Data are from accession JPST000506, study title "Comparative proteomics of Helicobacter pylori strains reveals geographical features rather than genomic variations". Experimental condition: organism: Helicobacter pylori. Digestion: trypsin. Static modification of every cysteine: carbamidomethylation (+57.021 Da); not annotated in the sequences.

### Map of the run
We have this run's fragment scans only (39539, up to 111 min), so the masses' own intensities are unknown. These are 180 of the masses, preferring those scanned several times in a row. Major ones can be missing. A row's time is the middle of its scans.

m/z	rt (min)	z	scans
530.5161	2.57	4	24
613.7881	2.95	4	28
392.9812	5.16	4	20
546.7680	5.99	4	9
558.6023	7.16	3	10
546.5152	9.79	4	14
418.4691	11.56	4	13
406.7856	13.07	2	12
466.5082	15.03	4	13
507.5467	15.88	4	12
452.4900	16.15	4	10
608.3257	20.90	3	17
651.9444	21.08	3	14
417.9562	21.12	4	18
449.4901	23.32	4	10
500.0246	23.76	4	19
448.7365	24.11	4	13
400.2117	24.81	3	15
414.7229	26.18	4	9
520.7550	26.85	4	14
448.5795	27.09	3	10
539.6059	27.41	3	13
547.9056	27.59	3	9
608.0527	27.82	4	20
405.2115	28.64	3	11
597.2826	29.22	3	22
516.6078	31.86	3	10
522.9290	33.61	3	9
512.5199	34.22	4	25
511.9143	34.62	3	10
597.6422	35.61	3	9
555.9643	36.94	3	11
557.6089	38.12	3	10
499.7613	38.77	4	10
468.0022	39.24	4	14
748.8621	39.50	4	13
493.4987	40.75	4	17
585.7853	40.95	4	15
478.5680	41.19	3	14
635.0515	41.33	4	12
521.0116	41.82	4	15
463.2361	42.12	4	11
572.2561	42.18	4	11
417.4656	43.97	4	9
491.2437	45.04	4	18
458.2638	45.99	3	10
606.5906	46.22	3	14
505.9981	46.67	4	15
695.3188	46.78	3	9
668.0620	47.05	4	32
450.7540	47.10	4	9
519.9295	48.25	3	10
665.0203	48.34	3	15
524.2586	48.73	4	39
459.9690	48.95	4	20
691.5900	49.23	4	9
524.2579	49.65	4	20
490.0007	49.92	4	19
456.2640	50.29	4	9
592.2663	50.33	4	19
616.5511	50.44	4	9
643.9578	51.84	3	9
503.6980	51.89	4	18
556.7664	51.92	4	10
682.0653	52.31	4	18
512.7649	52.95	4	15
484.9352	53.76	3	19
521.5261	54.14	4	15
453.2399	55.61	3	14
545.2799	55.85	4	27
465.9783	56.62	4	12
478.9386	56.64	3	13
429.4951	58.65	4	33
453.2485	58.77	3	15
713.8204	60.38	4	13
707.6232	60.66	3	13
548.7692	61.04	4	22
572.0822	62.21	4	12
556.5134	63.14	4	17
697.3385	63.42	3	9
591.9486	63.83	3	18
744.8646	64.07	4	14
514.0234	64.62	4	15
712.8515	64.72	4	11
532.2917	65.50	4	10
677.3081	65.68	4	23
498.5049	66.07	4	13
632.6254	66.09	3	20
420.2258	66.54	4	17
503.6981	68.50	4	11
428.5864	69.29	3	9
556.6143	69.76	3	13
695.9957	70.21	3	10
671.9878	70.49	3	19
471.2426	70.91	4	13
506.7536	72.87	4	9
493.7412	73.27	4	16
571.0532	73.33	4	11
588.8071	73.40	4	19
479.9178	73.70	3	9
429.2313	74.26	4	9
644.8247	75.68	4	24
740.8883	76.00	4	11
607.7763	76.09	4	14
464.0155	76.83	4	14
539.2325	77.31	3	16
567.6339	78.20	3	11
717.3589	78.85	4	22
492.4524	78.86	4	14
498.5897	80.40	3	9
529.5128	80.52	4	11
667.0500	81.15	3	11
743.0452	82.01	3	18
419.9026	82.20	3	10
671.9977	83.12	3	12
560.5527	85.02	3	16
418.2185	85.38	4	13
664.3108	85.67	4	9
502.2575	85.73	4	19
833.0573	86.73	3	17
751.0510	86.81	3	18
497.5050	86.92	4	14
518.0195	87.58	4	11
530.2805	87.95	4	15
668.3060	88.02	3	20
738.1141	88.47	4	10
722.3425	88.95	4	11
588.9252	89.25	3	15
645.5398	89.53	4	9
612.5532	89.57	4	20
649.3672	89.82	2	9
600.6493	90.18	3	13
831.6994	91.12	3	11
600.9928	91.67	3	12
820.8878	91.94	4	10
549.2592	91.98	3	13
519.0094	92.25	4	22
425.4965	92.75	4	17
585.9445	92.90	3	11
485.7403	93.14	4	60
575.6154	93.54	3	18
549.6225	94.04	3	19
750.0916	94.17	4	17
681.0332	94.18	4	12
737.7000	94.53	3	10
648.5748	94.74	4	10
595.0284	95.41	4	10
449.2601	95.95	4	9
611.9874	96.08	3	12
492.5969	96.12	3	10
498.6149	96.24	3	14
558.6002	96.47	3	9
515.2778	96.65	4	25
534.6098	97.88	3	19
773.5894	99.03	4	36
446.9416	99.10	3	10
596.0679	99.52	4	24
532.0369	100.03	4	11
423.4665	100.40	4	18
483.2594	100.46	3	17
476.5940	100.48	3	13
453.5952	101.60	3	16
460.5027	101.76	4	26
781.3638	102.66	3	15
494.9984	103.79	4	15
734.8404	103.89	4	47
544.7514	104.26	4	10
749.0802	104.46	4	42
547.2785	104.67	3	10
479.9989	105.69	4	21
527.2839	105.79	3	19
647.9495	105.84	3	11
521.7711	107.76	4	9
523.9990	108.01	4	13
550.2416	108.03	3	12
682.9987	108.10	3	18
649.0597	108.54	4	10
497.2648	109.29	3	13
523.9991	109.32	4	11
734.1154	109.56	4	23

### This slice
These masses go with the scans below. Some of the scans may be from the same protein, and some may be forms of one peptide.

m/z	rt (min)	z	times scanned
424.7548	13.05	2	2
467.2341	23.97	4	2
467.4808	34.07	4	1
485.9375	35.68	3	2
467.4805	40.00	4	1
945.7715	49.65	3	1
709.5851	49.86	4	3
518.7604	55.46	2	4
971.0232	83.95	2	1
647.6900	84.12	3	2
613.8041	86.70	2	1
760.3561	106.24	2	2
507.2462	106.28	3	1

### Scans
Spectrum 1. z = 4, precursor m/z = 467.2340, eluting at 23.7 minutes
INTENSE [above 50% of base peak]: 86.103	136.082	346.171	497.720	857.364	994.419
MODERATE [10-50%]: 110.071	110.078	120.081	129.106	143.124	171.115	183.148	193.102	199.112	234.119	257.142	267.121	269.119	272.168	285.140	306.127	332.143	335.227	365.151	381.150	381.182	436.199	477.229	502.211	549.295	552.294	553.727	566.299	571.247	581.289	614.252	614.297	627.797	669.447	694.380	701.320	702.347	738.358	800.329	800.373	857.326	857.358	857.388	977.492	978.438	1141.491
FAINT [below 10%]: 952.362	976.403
Marked peaks: {"H immonium": 110.071, "F immonium": 120.081, "y9(3+)": 332.143, "y3": 346.171, "int(HGGE)": 381.150, "y10(3+)": 381.182, "y4": 477.229, "y9(2+)": 497.720, "int(PLFHG)": 552.294, "y10(2+)": 571.247, "y5": 614.297, "y11(2+)": 627.797, "y7": 800.329, "y8": 857.364, "y9-18": 976.403, "y9": 994.419, "y10": 1141.491}
Peptide: SGVGLTPLFHGGEHMNGR 0.90
Source protein: Cysteine desulfurase IscS (iscS, Q9ZML2)

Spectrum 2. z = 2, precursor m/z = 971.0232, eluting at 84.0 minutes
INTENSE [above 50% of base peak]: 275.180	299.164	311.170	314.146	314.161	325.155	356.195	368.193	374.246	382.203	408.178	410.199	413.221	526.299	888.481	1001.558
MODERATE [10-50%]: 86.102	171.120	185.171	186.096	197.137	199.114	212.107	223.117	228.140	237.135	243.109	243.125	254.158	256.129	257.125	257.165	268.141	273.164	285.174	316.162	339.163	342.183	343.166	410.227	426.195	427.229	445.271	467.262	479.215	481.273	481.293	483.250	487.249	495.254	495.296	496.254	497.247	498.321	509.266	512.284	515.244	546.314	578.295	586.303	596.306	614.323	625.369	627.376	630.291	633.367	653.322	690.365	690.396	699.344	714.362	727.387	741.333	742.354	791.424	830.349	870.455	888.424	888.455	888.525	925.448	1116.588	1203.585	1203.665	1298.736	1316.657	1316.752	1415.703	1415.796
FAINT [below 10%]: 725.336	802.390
Marked peaks: {"int(GAN)": 243.109, "int(PTG)": 256.129, "int(ANA)": 257.125, "y3-18": 257.165, "y3": 275.180, "int(GANA)": 314.146, "b4-17": 339.163, "int(PTGS)": 343.166, "b4": 356.195, "y4": 374.246, "b5-17": 410.199, "b5": 427.229, "y5": 445.271, "b6-17": 509.266, "int(PTGSTA)": 515.244, "b6": 526.299, "y6": 546.314, "b7": 625.369, "y7": 633.367, "y8": 690.365, "y9": 791.424, "y10-18": 870.455, "y10": 888.481, "y11": 1001.558, "y12": 1116.588, "y13": 1203.585, "y14-18": 1298.736, "y14": 1316.752, "y15": 1415.796}
Peptide: IGANAVVLSDLPTGSTAVGAK 0.99
Source protein: Serine acetyltransferase (cysE, A0A0M0MV42)

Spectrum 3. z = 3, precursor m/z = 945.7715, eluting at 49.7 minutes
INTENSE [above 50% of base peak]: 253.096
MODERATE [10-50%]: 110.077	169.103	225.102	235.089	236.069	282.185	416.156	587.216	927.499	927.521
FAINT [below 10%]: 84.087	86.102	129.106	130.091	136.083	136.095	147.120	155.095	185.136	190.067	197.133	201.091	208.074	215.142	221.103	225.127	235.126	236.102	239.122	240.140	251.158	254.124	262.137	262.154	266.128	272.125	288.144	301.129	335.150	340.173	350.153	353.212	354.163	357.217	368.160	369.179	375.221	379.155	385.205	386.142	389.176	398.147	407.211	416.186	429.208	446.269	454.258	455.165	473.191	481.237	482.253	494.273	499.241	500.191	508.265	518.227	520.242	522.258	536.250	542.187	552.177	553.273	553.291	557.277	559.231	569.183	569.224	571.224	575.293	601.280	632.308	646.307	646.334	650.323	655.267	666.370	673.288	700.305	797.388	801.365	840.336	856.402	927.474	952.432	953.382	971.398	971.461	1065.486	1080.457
Marked peaks: {"y1-17": 130.091, "a2": 225.102, "b2-18": 235.089, "b2": 253.096, "y2": 262.137, "int(PSS)": 272.125, "y5(2+)": 288.144, "int(PAIA)": 353.212, "y3-18": 357.217, "y3": 375.221, "int(PSSL)": 385.205, "b7(2+)": 386.142, "b3-18": 398.147, "y8-17(2+)": 407.211, "b3": 416.156, "y4": 446.269, "b4-18": 455.165, "b4": 473.191, "int(PAIAE)": 482.253, "int(PSSLH)": 522.258, "int(PAIAEA)": 553.291, "y5-18": 557.277, "b5-18": 569.224, "y5": 575.293, "b5": 587.216, "y6": 646.334, "int(PSSLHQ)": 650.323, "b8-18": 840.336, "y9": 927.521, "b9-18": 953.382, "b9": 971.398}
Peptide: DHYGNPSSLHQFGTETHPAIAEALDK 0.90
Source protein: Cysteine desulfurase IscS (iscS, Q9ZML2)

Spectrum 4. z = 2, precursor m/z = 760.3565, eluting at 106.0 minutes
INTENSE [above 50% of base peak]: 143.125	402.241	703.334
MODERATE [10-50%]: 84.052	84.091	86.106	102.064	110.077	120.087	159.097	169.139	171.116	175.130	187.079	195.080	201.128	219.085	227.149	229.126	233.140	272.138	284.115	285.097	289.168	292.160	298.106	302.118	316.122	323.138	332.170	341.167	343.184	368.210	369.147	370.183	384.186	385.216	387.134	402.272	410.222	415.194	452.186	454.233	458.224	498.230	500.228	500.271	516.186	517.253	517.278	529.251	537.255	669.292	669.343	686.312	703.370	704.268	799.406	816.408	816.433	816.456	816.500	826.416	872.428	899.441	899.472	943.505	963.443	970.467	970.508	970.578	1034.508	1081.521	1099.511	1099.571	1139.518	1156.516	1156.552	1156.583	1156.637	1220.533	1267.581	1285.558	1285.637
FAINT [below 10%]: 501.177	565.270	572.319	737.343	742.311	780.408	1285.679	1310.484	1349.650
Marked peaks: {"b2": 171.116, "y2-17": 272.138, "y2": 289.168, "int(AM(+15.99)L)": 332.170, "y3-17": 385.216, "y3": 402.241, "int(LWD)": 415.194, "y4-17": 500.228, "y4": 517.278, "y5-17": 686.312, "y5": 703.370, "b7": 704.268, "y6-17": 799.406, "y6": 816.433, "y7-64": 899.472, "y7": 963.443, "y8-64": 970.508, "y8": 1034.508, "y10-64": 1156.583, "y10": 1220.533, "y11": 1349.650}
Peptide: GIEGEAM(+15.99)LWDLNR 0.99
Source protein: Cysteine desulfurase IscS (iscS, Q9ZML2)

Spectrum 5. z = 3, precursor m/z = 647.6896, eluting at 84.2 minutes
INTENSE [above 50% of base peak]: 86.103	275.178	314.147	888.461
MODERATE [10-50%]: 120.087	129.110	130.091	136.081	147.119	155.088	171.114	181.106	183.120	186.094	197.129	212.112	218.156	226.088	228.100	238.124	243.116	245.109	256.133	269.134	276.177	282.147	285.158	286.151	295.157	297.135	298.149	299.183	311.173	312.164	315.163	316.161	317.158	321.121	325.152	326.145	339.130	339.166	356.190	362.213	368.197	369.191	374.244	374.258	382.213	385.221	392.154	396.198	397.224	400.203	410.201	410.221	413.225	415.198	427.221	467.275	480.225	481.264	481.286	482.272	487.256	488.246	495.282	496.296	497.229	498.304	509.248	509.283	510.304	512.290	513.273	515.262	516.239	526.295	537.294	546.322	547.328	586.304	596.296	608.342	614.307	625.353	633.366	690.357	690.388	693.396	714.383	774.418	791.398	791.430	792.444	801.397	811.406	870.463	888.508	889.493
Same neutral mass as scan 2, in a different charge state and at about the same time. Recurring here: that scan's b6, b7, y3, y4, y6, y7, y9 and y10.
Marked peaks: {"y1-17": 130.091, "b2": 171.114, "y2": 218.156, "int(PTG-18)": 238.124, "int(PTG)": 256.133, "y3": 275.178, "y3 M+1": 276.177, "int(NAV)": 285.158, "int(GANA)": 314.147, "b4-17": 339.166, "b4": 356.190, "y4": 374.244, "b5-17": 410.201, "b5": 427.221, "a6": 498.304, "b6-17": 509.283, "b6": 526.295, "y6": 546.322, "b7-17": 608.342, "b7": 625.353, "y7": 633.366, "y8": 690.388, "y9-17": 774.418, "y9": 791.430, "y9 M+1": 792.444, "y10-18": 870.463, "y10": 888.461}
Peptide: IGANAVVLSDLPTGSTAVGAK 0.99
Source protein: Serine acetyltransferase (cysE, A0A0M0MV42)

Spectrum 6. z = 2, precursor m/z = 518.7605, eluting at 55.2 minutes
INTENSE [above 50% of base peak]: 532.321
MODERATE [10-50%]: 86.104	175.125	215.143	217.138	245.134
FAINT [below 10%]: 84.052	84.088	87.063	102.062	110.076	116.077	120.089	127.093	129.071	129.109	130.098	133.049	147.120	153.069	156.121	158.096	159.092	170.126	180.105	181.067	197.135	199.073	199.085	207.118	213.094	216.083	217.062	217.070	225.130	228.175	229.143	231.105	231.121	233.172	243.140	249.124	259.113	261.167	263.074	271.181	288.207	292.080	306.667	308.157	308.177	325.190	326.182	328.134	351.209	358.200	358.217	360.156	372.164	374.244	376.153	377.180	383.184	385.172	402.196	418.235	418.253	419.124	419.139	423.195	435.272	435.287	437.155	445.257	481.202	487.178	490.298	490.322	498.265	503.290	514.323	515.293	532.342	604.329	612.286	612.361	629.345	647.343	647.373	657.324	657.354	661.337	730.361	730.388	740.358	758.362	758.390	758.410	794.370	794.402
Marked peaks: {"y1-17": 158.096, "y1": 175.125, "int(DP)": 213.094, "a2": 215.143, "int(PF-28)": 217.138, "b2-18": 225.130, "int(FL-28)": 233.172, "b2": 243.140, "int(PF)": 245.134, "int(FL)": 261.167, "int(M(+15.99)D)": 263.074, "y2-17": 271.181, "y2": 288.207, "int(PFL)": 358.217, "int(DPF)": 360.156, "b3-18": 372.164, "int(IM(+15.99)D)": 376.153, "y3-17": 418.253, "y3": 435.272, "y7-18(2+)": 445.257, "b4-18": 487.178, "y4-18": 514.323, "y4-17": 515.293, "y4": 532.321, "y5-18": 629.345, "y5": 647.343, "y6-64": 730.388, "y6": 794.402}
Peptide: EIM(+15.99)DPFLR 0.99
Source protein: Cysteine desulfurase IscS (iscS, Q9ZML2)

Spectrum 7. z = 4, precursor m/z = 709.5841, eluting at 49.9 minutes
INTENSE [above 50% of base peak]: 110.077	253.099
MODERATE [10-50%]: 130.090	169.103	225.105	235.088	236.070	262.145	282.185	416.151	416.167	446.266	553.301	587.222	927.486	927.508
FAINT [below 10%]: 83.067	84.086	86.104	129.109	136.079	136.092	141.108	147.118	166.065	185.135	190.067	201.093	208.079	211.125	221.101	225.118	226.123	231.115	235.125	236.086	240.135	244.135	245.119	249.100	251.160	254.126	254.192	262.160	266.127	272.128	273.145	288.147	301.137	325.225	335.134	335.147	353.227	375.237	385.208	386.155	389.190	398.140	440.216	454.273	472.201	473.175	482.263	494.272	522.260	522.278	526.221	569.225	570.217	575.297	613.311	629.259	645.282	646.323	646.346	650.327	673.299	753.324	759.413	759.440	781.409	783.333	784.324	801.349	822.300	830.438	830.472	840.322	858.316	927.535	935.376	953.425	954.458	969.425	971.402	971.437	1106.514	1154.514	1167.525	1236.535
Same neutral mass as scan 3, in a different charge state and at about the same time. The peaks in common include that scan's b3, b5, y2, y4, y5, y5(2+), y6 and y9.
Marked peaks: {"y1-17": 130.090, "y1": 147.118, "a2": 225.105, "b2-18": 235.088, "y2-18": 244.135, "y2-17": 245.119, "b2": 253.099, "y2": 262.145, "int(HQ)": 266.127, "int(PSS)": 272.128, "int(PAI)": 282.185, "y5(2+)": 288.147, "int(YGN)": 335.134, "y3": 375.237, "int(PSSL)": 385.208, "b7(2+)": 386.155, "b3-18": 398.140, "b3": 416.151, "y4": 446.266, "int(HYGN)": 472.201, "b4": 473.175, "int(PAIAE)": 482.263, "int(PSSLH)": 522.260, "int(PAIAEA)": 553.301, "b5-18": 569.225, "b5-17": 570.217, "y5": 575.297, "b5": 587.222, "y6": 646.346, "int(PSSLHQ)": 650.327, "b7-18": 753.324, "y7": 759.413, "y8": 830.472, "b8-18": 840.322, "b8": 858.316, "y9": 927.508, "b9-18": 953.425, "b9": 971.437, "b11": 1236.535}
Peptide: DHYGNPSSLHQFGTETHPAIAEALDK 0.99
Source protein: Cysteine desulfurase IscS (iscS, Q9ZML2)

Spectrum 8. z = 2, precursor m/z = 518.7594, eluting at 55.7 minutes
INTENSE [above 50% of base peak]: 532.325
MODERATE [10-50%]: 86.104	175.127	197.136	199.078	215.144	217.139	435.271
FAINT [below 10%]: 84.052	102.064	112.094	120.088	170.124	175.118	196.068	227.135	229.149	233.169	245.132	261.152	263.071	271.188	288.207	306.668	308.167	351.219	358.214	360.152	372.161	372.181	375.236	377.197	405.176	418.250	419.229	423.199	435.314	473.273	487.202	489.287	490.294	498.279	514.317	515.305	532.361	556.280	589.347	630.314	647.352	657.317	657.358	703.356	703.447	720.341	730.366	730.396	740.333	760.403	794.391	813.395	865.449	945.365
The same precursor as scan 6. The peaks in common include scan 6's y2, y3, y4, y5 and y6.
Marked peaks: {"y1": 175.118, "a2": 215.144, "int(PF)": 245.132, "int(M(+15.99)D)": 263.071, "y2": 288.207, "int(PFL)": 358.214, "int(DPF)": 360.152, "b3-18": 372.161, "y3-17": 418.250, "y3": 435.271, "y4-18": 514.317, "y4-17": 515.305, "y4": 532.325, "y5-17": 630.314, "y5": 647.352, "y6-64": 730.396, "y6": 794.391}
Peptide: EIM(+15.99)DPFLR 0.99
Source protein: Cysteine desulfurase IscS (iscS, Q9ZML2)

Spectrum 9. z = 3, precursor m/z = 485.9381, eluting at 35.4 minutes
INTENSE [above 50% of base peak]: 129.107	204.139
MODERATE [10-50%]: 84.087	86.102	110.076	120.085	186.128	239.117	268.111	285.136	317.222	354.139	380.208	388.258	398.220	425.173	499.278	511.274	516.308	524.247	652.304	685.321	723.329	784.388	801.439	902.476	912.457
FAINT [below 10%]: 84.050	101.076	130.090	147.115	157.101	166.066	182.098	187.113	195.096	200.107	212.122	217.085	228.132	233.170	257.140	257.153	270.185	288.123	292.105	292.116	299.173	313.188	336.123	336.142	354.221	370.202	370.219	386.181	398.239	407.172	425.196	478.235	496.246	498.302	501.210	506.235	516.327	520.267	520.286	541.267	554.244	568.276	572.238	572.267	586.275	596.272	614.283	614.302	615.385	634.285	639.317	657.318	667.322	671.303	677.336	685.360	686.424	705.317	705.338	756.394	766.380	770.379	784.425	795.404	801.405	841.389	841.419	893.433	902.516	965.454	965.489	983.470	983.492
Marked peaks: {"F immonium": 120.085, "a2": 129.107, "y1-17": 130.090, "y1": 147.115, "b2": 157.101, "y2-18": 186.128, "y2-17": 187.113, "y2": 204.139, "b3": 270.185, "int(TDA)": 288.123, "int(AVQ)": 299.173, "int(QAI)": 313.188, "y3": 317.222, "int(HTD)": 354.139, "int(FHT)": 386.181, "y4": 388.258, "int(LFH)": 398.220, "y5-17": 499.278, "int(FHTD)": 501.210, "y10-18(2+)": 511.274, "y5": 516.308, "y10(2+)": 520.286, "y6": 615.385, "y7": 686.424, "b7": 770.379, "y8-17": 784.425, "y8": 801.439, "b8": 841.419, "y9": 902.476}
Peptide: GVLFHTDAVQAIGK 0.99
Source protein: Cysteine desulfurase IscS (iscS, Q9ZML2)

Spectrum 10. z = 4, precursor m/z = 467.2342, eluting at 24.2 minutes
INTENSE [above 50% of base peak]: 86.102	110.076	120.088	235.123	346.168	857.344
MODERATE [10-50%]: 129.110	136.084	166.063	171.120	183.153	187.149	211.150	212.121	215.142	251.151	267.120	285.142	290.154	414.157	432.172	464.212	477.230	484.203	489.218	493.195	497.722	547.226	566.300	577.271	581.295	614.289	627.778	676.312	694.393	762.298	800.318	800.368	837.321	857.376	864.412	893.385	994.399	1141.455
The same precursor as scan 1. Recurring here: scan 1's y4, y5, y8, y9 and y9(2+).
Marked peaks: {"y4": 477.230, "y9-17(2+)": 489.218, "y9(2+)": 497.722, "y5": 614.289, "y11(2+)": 627.778, "y12(2+)": 676.312, "y7": 800.368, "y8": 857.376, "y9": 994.399, "y10": 1141.455}
Peptide: SGVGLTPLFHGGEHMNGR 0.90
Source protein: Cysteine desulfurase IscS (iscS, Q9ZML2)

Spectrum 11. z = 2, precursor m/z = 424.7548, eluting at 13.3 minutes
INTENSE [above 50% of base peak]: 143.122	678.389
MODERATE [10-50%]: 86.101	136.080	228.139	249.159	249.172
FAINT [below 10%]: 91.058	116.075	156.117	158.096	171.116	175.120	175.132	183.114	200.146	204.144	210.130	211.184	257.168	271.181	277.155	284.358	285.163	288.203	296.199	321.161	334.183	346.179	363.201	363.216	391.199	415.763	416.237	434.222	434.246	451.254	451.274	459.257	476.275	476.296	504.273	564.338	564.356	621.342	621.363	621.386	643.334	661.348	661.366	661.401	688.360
Marked peaks: {"Y immonium": 136.080, "a2": 143.122, "y1-17": 158.096, "b2": 171.116, "y1": 175.120, "a3": 200.146, "b3-18": 210.130, "b3": 228.139, "int(LY-28)": 249.159, "a4": 257.168, "y2-17": 271.181, "int(LY)": 277.155, "b4": 285.163, "y2": 288.203, "int(GLY)": 334.183, "int(GGLY)": 391.199, "precursor-18(2+)": 415.763, "precursor-17(2+)": 416.237, "y3-17": 434.246, "y3": 451.274, "y4": 564.356, "y5": 621.363, "y6-17": 661.366, "y6": 678.389}
Peptide: GIGGLYIR 0.99
Source protein: Cysteine desulfurase IscS (iscS, Q9ZML2)

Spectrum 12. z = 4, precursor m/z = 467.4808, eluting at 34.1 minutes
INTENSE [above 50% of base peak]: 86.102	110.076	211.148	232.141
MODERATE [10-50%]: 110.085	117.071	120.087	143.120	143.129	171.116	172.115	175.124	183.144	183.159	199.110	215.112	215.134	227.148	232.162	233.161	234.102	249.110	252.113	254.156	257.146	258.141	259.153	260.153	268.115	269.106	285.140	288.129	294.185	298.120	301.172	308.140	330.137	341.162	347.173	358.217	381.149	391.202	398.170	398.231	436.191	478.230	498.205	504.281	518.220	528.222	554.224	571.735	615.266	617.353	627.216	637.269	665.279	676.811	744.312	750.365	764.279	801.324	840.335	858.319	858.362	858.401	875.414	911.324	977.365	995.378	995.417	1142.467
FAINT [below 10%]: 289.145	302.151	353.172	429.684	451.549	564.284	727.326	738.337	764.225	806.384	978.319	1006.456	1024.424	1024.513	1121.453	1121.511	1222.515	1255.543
Against scan 10, this peptide measures about 0.99 Da heavier. Shifted by that mass, divided by the ion's charge: scan 10's y5 to 615.266, y8 to 858.362, y9(2+) to 498.205, y10 to 1142.467, y12(2+) to 676.811.
Marked peaks: {"y1": 175.124, "y2-17": 215.112, "y2": 232.141, "int(HGG)": 252.113, "y5(2+)": 308.140, "y3-17": 330.137, "y3": 347.173, "int(PLF)": 358.217, "int(HGGE)": 381.149, "y8(2+)": 429.684, "y12(3+)": 451.549, "y9(2+)": 498.205, "y10(2+)": 571.735, "y5": 615.266, "y12(2+)": 676.811, "y13(2+)": 727.326, "y6": 744.312, "y7": 801.324, "y8-18": 840.335, "y8": 858.362, "y9-18": 977.365, "y9": 995.417, "y10": 1142.467, "y11": 1255.543}
Peptide: SGVGLTPLFHGGEHMN(+0.98)GR 0.99
Source protein: Cysteine desulfurase IscS (iscS, Q9ZML2)

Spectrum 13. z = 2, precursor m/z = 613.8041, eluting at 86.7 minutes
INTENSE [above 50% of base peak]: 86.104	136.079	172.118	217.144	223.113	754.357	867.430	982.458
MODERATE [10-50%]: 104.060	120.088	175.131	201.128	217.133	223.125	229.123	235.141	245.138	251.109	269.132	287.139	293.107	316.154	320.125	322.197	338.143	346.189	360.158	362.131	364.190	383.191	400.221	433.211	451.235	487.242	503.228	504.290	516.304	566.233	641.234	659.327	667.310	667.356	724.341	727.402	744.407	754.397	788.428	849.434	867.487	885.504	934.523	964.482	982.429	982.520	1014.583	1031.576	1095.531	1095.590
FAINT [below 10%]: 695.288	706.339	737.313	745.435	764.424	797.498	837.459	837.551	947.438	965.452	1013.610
Marked peaks: {"Y immonium": 136.079, "a2": 217.133, "b2": 245.138, "y2-17": 287.139, "int(DLS)": 316.154, "int(SYS-18)": 320.125, "int(SYS)": 338.143, "b3": 360.158, "int(LSY)": 364.190, "y3-17": 400.221, "y4-17": 487.242, "y4": 504.290, "y5": 667.356, "y6": 754.357, "y7-18": 849.434, "y7": 867.430, "y8-18": 964.482, "y8-17": 965.452, "y8": 982.458, "y9": 1095.590}
Peptide: MLDLSYSLER 0.99
Source protein: Serine acetyltransferase (cysE, A0A0M0MV42)

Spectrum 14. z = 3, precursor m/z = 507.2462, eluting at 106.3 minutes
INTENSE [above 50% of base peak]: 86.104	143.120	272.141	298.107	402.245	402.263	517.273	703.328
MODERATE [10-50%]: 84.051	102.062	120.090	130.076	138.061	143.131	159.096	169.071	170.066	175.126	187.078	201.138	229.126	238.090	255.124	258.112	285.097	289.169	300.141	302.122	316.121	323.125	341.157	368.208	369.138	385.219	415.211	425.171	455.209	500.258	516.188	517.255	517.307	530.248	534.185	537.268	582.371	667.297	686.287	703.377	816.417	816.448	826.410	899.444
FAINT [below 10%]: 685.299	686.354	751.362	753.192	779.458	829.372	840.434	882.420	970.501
The same neutral mass as scan 4, in a different charge state and at about the same time. Shared peaks include scan 4's y2, y3, y4 and y6.
Marked peaks: {"a2": 143.120, "int(GEA)": 258.112, "y2-17": 272.141, "y2": 289.169, "y3-17": 385.219, "y3": 402.245, "y4-17": 500.258, "y4": 517.273, "b7-18": 686.287, "y5": 703.328, "y6": 816.448, "y8-64": 970.501}
Peptide: GIEGEAM(+15.99)LWDLNR 0.90
Source protein: Cysteine desulfurase IscS (iscS, Q9ZML2)

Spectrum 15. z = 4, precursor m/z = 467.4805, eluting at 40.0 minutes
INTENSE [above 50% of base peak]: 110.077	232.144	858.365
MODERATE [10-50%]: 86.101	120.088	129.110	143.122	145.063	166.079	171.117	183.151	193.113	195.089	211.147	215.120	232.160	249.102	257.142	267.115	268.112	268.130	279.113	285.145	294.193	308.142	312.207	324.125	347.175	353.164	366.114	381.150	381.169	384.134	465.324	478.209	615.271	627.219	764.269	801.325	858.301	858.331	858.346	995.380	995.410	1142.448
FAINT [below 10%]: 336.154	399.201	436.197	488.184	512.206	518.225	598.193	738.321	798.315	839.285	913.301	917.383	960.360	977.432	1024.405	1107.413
The same precursor as scan 12, but 6 min later. Recurring here: scan 12's y2, y3, y5, y5(2+), y7, y8, y9 and y10.
Marked peaks: {"b2": 145.063, "y2-17": 215.120, "y2": 232.144, "y5(2+)": 308.142, "y3": 347.175, "int(HGGE)": 381.150, "int(HMN(+0.98))": 384.134, "y4": 478.209, "y5": 615.271, "y7": 801.325, "y8": 858.346, "y9-18": 977.432, "y9": 995.410, "y10": 1142.448}
Peptide: SGVGLTPLFHGGEHMN(+0.98)GR 0.99
Source protein: Cysteine desulfurase IscS (iscS, Q9ZML2)

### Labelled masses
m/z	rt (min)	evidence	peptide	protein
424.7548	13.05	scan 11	GIGGLYIR	iscS
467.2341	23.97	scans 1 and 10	SGVGLTPLFHGGEHMNGR	iscS
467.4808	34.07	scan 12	SGVGLTPLFHGGEHMN(+0.98)GR	iscS
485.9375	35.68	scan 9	GVLFHTDAVQAIGK	iscS
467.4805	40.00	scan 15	SGVGLTPLFHGGEHMN(+0.98)GR	iscS
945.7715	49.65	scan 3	DHYGNPSSLHQFGTETHPAIAEALDK	iscS
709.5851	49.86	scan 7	DHYGNPSSLHQFGTETHPAIAEALDK	iscS
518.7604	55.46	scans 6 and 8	EIM(+15.99)DPFLR	iscS
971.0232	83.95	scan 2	IGANAVVLSDLPTGSTAVGAK	cysE
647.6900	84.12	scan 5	IGANAVVLSDLPTGSTAVGAK	cysE
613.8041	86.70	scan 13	MLDLSYSLER	cysE
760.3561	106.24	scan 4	GIEGEAM(+15.99)LWDLNR	iscS
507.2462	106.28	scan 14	GIEGEAM(+15.99)LWDLNR	iscS

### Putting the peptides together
- Scans 1, 3, 4, 6, 7, 8, 9, 10, 11, 12, 14 and 15: 6 peptides of Cysteine desulfurase IscS (iscS, Q9ZML2). These scans cover residues 21-54, 174-187, 212-237 and 305-317 of its 387 residues.
- Scans 2, 5 and 13: 2 peptides of Serine acetyltransferase (cysE, A0A0M0MV42). These scans cover residues 1-10 and 143-163 of its 171 residues.